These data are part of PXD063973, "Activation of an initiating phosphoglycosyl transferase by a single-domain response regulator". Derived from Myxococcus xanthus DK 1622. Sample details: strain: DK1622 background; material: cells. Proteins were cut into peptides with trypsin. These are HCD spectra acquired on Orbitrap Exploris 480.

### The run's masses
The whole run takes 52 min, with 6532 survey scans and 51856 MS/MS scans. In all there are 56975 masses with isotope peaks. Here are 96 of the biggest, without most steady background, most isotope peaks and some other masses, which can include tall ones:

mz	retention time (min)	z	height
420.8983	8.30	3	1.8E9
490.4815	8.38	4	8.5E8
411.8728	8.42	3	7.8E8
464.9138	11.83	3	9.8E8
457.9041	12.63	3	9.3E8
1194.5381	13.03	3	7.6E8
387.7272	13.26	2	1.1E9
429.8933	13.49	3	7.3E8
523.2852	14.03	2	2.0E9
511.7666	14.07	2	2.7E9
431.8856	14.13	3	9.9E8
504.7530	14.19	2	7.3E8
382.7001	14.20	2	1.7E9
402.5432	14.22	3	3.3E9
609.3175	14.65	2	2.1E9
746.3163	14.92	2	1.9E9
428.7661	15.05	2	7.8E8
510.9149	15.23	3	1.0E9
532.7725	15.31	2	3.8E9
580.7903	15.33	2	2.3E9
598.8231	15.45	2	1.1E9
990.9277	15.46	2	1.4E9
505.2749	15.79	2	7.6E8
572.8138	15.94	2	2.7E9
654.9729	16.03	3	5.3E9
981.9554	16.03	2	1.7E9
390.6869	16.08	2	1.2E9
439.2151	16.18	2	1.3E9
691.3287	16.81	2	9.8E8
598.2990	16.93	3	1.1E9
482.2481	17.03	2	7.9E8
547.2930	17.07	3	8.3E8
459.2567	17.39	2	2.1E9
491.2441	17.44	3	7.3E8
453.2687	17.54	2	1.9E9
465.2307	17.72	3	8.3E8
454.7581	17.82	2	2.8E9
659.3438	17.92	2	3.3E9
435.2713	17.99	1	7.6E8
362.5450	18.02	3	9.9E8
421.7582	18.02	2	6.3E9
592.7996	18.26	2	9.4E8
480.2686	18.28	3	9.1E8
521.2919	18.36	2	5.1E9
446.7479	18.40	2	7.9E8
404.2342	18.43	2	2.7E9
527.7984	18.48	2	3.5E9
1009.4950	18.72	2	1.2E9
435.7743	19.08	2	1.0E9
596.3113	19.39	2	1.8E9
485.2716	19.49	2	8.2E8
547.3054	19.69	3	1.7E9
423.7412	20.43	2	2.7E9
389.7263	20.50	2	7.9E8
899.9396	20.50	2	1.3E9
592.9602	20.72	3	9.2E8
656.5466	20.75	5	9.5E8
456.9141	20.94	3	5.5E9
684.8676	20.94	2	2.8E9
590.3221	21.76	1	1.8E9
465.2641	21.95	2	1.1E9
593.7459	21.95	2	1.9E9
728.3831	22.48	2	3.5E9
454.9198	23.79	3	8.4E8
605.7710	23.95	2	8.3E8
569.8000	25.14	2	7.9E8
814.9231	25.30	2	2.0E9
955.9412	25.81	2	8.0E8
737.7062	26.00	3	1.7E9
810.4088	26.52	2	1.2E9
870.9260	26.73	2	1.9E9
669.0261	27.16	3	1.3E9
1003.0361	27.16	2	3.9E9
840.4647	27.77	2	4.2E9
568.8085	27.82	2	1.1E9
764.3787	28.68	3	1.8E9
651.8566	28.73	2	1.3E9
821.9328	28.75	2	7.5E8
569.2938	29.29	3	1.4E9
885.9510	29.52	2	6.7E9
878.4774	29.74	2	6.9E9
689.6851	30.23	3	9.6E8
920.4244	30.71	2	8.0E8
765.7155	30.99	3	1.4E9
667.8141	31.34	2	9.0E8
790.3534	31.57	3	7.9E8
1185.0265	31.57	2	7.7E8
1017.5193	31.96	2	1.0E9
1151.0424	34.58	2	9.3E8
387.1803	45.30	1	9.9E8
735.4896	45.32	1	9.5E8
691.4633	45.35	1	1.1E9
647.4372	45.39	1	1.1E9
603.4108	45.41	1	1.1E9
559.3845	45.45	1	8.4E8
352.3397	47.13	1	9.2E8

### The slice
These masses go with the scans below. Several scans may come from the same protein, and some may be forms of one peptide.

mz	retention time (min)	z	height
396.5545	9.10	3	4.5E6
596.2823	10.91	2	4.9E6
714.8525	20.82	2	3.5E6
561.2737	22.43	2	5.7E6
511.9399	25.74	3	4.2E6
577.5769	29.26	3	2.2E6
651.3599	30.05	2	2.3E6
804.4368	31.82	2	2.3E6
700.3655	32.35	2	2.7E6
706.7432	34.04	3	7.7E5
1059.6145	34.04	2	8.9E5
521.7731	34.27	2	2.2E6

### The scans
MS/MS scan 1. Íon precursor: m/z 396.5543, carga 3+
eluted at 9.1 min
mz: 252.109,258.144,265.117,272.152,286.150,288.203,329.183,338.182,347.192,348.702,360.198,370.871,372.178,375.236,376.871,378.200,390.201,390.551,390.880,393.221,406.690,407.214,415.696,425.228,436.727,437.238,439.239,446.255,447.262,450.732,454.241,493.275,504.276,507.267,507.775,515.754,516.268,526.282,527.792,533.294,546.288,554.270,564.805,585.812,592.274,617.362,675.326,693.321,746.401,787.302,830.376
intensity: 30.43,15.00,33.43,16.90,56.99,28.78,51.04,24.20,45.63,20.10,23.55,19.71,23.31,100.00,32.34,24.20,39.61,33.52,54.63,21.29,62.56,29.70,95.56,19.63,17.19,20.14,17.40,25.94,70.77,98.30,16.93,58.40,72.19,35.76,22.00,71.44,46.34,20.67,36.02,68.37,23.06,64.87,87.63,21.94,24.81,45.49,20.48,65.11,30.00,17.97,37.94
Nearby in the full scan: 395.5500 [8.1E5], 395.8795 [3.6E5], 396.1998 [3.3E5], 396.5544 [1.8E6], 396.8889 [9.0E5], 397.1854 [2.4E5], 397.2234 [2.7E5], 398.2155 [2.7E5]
Ion assignments:
288.203 y2 +IR
375.236 y3 +S
504.276 y4 +E
617.362 y5 +L
746.401 y6 +E
516.268 y8²⁺ +RE
286.150 b4²⁺
407.214 b6²⁺ +LE
450.732 b7²⁺ +S
507.267 b8²⁺ +I
425.228 b3-NH3
554.270 b4-NH3
390.551 precursor-H2O³⁺
390.880 precursor-NH3³⁺
372.178 EEL internal
Hits:
#1 RREELESIR (0.50)
#2 RREELESLR (0.50)
Mass alone cannot separate the I and L versions.
Source protein: Polyketide synthase type I (MXAN_4529, Q1D3S6)
Further peaks fit a co-eluting peptide: GVTVHTVGC[Carbamidomethyl]EK (3+, m/z 396.20): b3 258.144, y5 592.274, y6 693.321, y7 830.376

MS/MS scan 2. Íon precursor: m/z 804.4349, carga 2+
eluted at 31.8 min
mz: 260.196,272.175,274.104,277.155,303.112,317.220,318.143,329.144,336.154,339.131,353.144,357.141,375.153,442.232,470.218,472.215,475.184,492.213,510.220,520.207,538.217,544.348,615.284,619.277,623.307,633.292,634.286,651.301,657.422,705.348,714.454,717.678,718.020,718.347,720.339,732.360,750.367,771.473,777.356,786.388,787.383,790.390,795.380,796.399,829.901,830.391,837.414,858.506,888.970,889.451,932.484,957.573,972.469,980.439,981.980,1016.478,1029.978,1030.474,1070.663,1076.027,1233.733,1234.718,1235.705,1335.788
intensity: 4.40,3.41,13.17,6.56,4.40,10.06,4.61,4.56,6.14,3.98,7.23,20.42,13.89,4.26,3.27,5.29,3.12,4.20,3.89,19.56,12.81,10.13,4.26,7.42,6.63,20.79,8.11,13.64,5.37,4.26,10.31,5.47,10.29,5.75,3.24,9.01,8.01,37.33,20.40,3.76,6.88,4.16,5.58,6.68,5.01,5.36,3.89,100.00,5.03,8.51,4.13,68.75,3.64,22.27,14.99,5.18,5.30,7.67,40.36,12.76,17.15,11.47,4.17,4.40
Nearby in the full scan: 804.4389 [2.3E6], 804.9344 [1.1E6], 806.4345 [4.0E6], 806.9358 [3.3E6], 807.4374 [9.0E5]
Ion assignments:
260.196 y2 +LK
317.220 y3 +G
544.348 y6 +GGL
714.454 y8 +GL
771.473 y9 +G
858.506 y10 +S
957.573 y11 +V
1070.663 y12 +L
1233.733 y13 +Y
274.104 b3 +SDA
375.153 b4 +T
538.217 b5 +Y
651.301 b6 +L
750.367 b7 +V
357.141 b4-H2O
520.207 b5-H2O
633.292 b6-H2O
732.360 b7-H2O
510.220 a5
623.307 a6
277.155 YL internal
318.143 ATY-H2O internal
336.154 ATY internal
Hits:
#1 SDATYLVSGGLGGLGLK (0.99)
Source protein: Polyketide synthase type I (MXAN_4529, Q1D3S6)

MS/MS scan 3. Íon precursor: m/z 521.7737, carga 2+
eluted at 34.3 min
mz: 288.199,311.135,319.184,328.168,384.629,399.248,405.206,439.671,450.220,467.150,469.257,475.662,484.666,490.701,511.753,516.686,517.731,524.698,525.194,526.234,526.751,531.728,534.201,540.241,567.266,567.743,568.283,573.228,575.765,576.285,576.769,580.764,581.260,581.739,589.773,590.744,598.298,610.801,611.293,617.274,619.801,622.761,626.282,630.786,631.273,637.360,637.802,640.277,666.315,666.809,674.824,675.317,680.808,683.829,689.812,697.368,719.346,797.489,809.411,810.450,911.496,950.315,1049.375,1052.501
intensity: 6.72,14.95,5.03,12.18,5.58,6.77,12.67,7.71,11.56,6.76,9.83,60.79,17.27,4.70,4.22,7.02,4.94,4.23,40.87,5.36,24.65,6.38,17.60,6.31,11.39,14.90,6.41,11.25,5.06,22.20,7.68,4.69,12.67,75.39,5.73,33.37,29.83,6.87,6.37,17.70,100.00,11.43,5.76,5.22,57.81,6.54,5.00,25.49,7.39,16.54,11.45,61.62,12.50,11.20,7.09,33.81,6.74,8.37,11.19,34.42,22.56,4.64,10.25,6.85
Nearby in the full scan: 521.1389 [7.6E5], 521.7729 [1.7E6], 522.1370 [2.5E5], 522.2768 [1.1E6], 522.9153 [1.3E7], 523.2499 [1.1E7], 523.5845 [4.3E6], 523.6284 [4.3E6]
Ion assignments:
469.257 y3 +FFR
598.298 y4 +E
697.368 y5 +V
810.450 y6 +L
911.496 y7 +T
328.168 b3-H2O
Hits:
#1 MTLVEFFR (0.90)
Source protein: NADH-quinone oxidoreductase subunit L (BHS09_05555, A0AAE6FX03)

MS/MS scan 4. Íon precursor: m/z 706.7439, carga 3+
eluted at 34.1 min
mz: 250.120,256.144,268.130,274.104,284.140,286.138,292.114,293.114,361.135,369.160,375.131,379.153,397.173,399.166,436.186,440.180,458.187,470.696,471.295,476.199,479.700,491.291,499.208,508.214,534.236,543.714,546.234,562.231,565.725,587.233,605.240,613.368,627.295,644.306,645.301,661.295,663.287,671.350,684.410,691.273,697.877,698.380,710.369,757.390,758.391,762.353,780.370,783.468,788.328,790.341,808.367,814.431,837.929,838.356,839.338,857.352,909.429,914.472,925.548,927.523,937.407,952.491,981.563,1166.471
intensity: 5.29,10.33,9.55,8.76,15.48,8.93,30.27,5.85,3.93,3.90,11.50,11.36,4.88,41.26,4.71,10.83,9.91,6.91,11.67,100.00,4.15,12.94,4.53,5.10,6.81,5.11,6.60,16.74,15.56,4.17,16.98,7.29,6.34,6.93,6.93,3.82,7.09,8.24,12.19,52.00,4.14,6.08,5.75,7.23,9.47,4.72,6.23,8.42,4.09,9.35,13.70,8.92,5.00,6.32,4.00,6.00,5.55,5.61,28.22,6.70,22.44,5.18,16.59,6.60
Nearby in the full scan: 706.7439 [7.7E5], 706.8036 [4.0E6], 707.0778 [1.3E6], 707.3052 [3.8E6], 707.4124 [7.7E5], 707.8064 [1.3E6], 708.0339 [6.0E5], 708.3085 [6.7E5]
Ion assignments:
471.295 y4
613.368 y6 +AA
684.410 y7 +A
783.468 y8 +V
981.563 y10 +PT
491.291 y10²⁺
814.431 b9
927.523 b10 +I
Hits:
#1 LAGSVTAVDIPLPTVAAAPVQK (0.90)
Source protein: Polyketide synthase type I (MXAN_4529, Q1D3S6)

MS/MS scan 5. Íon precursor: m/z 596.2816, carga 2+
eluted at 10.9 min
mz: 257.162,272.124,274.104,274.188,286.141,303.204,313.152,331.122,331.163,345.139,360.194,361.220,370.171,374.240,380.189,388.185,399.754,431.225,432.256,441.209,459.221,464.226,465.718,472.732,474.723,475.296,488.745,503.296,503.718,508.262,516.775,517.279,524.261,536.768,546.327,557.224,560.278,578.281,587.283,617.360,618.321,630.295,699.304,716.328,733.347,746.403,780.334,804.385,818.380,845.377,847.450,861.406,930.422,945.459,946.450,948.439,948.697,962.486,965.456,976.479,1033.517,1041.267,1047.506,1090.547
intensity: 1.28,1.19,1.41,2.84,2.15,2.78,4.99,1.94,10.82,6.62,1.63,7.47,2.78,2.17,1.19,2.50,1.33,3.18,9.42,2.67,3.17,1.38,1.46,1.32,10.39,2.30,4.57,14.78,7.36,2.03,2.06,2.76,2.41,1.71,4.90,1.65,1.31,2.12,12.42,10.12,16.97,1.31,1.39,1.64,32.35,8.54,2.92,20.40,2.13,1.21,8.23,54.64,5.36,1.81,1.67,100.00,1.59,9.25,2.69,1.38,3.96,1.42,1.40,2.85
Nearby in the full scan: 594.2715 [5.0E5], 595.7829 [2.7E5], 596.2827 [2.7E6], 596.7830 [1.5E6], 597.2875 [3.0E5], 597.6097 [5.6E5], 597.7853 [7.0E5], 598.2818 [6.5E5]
Ion assignments:
274.188 y2 +VR
361.220 y3 +S
432.256 y4 +A
503.296 y5 +A
618.321 y6 +D
733.347 y7 +D
804.385 y8 +A
861.406 y9 +G
948.439 y10 +S
474.723 y10²⁺
1047.506 y11 +V
524.261 y11²⁺
331.163 b4
388.185 b5 +G
459.221 b6 +A
257.162 y2-NH3
716.328 y7-NH3
930.422 y10-H2O
465.718 y10-H2O²⁺
313.152 b4-H2O
370.171 b5-H2O
441.209 b6-H2O
431.225 a6
587.283 precursor-H2O²⁺
331.122 SGAD internal
345.139 DAAS internal
Hits:
#1 SGVSGADDAASVR (0.99)
Source protein: Polyketide synthase type I (MXAN_4529, Q1D3S6)

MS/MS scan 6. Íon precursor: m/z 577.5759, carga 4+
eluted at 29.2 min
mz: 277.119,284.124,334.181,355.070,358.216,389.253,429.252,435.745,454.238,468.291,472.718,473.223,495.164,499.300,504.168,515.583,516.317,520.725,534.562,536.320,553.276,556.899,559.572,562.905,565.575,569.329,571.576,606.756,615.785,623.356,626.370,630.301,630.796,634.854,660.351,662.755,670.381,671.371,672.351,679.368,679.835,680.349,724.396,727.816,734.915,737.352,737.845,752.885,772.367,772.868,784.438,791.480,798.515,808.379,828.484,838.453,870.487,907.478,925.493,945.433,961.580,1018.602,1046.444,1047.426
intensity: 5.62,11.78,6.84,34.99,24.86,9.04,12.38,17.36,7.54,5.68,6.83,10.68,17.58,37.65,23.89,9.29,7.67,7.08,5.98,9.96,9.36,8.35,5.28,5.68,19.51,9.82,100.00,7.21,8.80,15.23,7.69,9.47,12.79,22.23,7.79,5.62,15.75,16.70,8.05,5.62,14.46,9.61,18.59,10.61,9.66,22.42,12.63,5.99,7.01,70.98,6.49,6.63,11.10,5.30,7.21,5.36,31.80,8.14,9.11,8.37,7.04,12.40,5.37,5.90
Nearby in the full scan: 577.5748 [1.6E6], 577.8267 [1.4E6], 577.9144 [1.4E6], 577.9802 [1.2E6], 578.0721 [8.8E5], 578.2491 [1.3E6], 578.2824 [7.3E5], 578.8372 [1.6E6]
Ion assignments:
798.515 y8
468.291 y9²⁺ +H
634.854 y12²⁺ +AFD
734.915 y14²⁺ +SL
670.381 b6
838.453 b8 +PA
925.493 b9 +S
907.478 b9-H2O
Hits:
#1 GLEKELPASLAFDHPTVVALAK via the M+1 peak (0.65)
Source protein: Polyketide synthase type I (MXAN_4529, Q1D3S6), if the peptide is right

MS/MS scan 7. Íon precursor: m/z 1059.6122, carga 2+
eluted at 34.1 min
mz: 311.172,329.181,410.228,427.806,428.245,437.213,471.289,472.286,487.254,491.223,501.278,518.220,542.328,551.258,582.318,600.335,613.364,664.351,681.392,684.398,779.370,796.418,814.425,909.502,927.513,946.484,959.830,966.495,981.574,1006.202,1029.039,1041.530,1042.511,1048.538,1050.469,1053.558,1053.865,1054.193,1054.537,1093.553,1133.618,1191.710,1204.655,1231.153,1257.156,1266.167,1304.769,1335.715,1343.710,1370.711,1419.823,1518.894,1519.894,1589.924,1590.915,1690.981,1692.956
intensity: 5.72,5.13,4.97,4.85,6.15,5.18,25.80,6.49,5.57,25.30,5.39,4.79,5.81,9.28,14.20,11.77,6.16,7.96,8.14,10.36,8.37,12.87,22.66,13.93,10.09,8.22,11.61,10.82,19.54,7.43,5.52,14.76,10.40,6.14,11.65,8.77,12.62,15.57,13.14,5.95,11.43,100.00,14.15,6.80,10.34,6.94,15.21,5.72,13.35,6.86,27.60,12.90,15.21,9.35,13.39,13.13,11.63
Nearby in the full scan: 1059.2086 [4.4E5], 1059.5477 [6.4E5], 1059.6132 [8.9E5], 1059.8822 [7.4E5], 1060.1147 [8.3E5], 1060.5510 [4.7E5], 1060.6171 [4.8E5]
Same neutral mass as scan 4, in a different charge state and at about the same time. The peaks in common include scan 4's b9, b10, y4, y6, y7 and y10.
Ion assignments:
471.289 y4
542.328 y5 +A
613.364 y6 +A
684.398 y7 +A
981.574 y10 +PTV
1191.710 y12 +PL
1304.769 y13 +I
1419.823 y14 +D
1518.894 y15 +V
1589.924 y16 +A
1690.981 y17 +T
329.181 b4
428.245 b5 +V
600.335 b7 +TA
814.425 b9 +VD
927.513 b10 +I
311.172 b4-H2O
582.318 b7-H2O
681.392 b8-H2O
796.418 b9-H2O
909.502 b10-H2O
1519.894 y15 isotope
1590.915 y16 isotope
Hits:
#1 LAGSVTAVDIPLPTVAAAPVQK (0.99)
Source protein: Polyketide synthase type I (MXAN_4529, Q1D3S6)

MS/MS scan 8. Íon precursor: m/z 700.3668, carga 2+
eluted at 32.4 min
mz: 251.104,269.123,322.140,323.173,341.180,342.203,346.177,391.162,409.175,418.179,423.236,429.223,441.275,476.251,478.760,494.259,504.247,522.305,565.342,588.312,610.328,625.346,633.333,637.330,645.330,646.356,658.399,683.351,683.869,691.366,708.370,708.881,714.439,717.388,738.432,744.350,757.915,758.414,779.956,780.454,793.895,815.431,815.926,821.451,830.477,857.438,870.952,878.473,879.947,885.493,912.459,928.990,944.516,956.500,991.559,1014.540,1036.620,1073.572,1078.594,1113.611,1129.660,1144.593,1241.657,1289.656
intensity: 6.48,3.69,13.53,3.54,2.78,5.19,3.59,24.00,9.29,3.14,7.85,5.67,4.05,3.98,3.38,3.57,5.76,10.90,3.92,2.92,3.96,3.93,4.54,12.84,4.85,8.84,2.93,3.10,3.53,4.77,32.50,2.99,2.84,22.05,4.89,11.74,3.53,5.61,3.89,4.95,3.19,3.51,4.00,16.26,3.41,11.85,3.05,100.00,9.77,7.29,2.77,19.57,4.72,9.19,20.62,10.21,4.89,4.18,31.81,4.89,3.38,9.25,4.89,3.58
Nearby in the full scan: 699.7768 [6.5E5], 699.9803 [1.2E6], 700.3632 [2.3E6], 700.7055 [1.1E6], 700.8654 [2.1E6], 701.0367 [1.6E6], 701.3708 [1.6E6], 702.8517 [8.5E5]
Ion assignments:
423.236 y3 +FTR
522.305 y4 +V
637.330 y5 +D
708.370 y6 +A
821.451 y7 +L
878.473 y8 +G
991.559 y9 +I
1078.594 y10 +S
1241.657 y11 +Y
322.140 b3 +SAY
409.175 b4 +S
346.177 y6-NH3²⁺
391.162 b4-H2O
504.247 b5-H2O
691.366 precursor-H2O²⁺
251.104 YS internal
Hits:
#1 SAYSIGLADVFTR (0.99)
Source protein: Branched chain amino acid ABC transporter, periplasmic amino acid-binding protein (MXAN_6665, Q1CXU1)
Further peaks fit a co-eluting peptide: KAETDAQLVAENIATQLER (3+, m/z 700.71): y5 646.356, y6 717.388, b7 744.350, y7 830.477, b8 857.438, y8 944.516, b9 956.500, y10 1144.593

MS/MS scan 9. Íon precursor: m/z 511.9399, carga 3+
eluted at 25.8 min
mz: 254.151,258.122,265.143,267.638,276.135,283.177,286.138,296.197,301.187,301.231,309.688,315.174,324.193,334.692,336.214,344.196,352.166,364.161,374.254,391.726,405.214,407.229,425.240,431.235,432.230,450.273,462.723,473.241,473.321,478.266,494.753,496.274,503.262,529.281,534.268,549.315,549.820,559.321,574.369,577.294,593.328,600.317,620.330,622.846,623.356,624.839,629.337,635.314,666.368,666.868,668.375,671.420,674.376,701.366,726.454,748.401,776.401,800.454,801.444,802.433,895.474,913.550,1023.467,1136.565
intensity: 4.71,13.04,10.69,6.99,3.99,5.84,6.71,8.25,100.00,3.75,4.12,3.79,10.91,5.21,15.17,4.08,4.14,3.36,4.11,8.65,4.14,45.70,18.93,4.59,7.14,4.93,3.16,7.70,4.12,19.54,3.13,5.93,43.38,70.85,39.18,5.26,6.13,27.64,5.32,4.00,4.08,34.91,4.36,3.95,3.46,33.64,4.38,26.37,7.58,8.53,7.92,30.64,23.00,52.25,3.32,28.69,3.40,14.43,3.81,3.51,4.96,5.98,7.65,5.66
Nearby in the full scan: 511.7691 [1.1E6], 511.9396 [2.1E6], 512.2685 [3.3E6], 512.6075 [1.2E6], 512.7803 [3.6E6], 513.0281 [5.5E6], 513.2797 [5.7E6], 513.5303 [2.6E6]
Ion assignments: -
Hits: unassigned

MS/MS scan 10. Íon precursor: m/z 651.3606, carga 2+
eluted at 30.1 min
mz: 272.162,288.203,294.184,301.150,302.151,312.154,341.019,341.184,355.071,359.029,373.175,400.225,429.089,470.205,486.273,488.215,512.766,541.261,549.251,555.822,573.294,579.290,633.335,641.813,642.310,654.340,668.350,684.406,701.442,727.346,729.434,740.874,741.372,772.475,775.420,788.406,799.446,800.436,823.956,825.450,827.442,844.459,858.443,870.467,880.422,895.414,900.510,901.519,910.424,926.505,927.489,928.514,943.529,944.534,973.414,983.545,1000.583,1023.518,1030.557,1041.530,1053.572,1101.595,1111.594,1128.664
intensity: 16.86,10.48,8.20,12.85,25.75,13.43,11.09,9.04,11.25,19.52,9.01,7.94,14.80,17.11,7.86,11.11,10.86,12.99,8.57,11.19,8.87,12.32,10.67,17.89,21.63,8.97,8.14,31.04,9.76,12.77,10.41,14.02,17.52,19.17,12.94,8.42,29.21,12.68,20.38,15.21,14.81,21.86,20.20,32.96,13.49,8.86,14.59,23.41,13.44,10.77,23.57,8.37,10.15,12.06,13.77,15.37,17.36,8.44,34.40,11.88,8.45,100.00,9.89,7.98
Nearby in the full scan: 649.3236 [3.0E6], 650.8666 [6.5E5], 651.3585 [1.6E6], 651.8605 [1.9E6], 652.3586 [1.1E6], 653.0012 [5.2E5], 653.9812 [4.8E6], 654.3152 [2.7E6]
Ion assignments:
729.434 y6
844.459 y7 +D
943.529 y8 +V
1030.557 y9 +S
1101.595 y10 +A
272.162 b3 +TVA
573.294 b6 +SVD
827.442 y7-NH3
926.505 y8-NH3
341.184 b4-H2O
373.175 ASVD internal
486.273 WSVL internal
488.215 SVDW internal
944.534 y8 isotope
Hits:
#1 TVASVDWSVLKP (0.85)
Source protein: Polyketide synthase type I (MXAN_4529, Q1D3S6)

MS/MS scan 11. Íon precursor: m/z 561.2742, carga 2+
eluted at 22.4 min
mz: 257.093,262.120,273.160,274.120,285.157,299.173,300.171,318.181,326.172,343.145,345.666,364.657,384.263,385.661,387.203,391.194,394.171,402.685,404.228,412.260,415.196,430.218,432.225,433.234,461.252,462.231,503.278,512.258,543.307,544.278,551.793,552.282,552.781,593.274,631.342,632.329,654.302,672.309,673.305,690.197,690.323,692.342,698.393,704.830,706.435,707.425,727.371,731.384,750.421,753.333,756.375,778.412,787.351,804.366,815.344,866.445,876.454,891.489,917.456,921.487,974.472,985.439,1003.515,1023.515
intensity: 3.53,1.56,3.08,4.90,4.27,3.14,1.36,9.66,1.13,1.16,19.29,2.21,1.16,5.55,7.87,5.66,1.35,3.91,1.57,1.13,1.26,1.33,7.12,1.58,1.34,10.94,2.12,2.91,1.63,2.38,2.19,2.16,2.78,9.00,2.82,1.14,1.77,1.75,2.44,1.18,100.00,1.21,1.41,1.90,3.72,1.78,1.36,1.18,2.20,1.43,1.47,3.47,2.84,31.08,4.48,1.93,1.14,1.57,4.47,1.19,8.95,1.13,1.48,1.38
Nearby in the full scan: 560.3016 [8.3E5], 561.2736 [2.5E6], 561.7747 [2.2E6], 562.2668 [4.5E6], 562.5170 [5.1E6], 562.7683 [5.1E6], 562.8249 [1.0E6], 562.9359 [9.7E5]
Ion assignments:
391.194 y3 +SER
462.231 y4 +A
593.274 y5 +M
690.323 y6 +P
345.666 y6²⁺
804.366 y7 +N
402.685 y7²⁺
917.456 y8 +L
974.472 y9 +G
318.181 b3 +FGL
432.225 b4 +N
672.309 y6-H2O
394.171 y7-NH3²⁺
300.171 b3-H2O
415.196 b4-NH3
404.228 a4
285.157 GLN internal
343.145 NPM internal
Hits:
#1 FGLNPMASER (0.99)
Source protein: Polyketide synthase type I (MXAN_4529, Q1D3S6)

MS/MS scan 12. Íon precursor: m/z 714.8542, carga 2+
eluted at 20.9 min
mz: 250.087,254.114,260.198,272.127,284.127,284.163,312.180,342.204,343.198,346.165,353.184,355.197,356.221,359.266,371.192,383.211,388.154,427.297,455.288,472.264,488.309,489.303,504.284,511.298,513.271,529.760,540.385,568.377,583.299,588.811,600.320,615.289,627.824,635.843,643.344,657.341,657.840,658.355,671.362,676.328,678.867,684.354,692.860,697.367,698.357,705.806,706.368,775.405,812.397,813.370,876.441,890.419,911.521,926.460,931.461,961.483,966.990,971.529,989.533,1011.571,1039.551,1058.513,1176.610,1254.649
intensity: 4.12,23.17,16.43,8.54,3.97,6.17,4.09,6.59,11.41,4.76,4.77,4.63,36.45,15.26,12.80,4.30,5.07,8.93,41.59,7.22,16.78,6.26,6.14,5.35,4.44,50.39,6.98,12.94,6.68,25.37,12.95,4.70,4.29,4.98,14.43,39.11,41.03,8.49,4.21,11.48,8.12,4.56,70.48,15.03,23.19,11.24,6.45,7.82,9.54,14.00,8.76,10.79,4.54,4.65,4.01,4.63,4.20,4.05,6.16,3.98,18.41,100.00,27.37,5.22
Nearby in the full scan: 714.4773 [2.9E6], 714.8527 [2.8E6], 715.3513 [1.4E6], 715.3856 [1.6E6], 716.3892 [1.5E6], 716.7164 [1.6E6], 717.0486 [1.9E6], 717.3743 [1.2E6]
Ion assignments:
504.284 y4
676.328 y6 +GD
775.405 y7 +V
890.419 y8 +D
1058.513 y10 +PA
529.760 y10²⁺
1254.649 y12 +PV
627.824 y12²⁺
272.127 b3 +SSP
371.192 b4 +V
254.114 b3-H2O
353.184 b4-H2O
343.198 a4
284.127 PAD internal
284.163 SPV internal
Hits:
#1 SSPVPADVGDLSER (0.99)
Source protein: Polyketide synthase type I (MXAN_4529, Q1D3S6)

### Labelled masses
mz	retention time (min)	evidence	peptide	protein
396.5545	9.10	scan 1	RREELESIR (I or L uncertain)	Polyketide synthase type I (Q1D3S6)
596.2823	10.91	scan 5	SGVSGADDAASVR	Polyketide synthase type I (Q1D3S6)
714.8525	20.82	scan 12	SSPVPADVGDLSER	Polyketide synthase type I (Q1D3S6)
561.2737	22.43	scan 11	FGLNPMASER	Polyketide synthase type I (Q1D3S6)
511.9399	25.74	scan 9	not assigned	-
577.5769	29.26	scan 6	GLEKELPASLAFDHPTVVALAK via the M+1 peak (uncertain)	Polyketide synthase type I (Q1D3S6), if the peptide is right
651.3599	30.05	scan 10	TVASVDWSVLKP	Polyketide synthase type I (Q1D3S6)
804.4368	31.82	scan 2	SDATYLVSGGLGGLGLK	Polyketide synthase type I (Q1D3S6)
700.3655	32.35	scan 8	SAYSIGLADVFTR	Branched chain amino acid ABC transporter, periplasmic amino acid-binding protein (Q1CXU1)
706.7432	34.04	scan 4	LAGSVTAVDIPLPTVAAAPVQK	Polyketide synthase type I (Q1D3S6)
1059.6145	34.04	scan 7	LAGSVTAVDIPLPTVAAAPVQK	Polyketide synthase type I (Q1D3S6)
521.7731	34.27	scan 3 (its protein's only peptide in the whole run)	MTLVEFFR	NADH-quinone oxidoreductase subunit L (A0AAE6FX03) (rests on one peptide)

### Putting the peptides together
- Scans 1, 2, 4, 5, 7, 10, 11 and 12: 7 peptides of Polyketide synthase type I (MXAN_4529, Q1D3S6). These scans cover residues 1451-1467, 1486-1507, 1653-1662, 1679-1690 and 1806-1841 of its 1862 residues. Scan 6 may belong here too.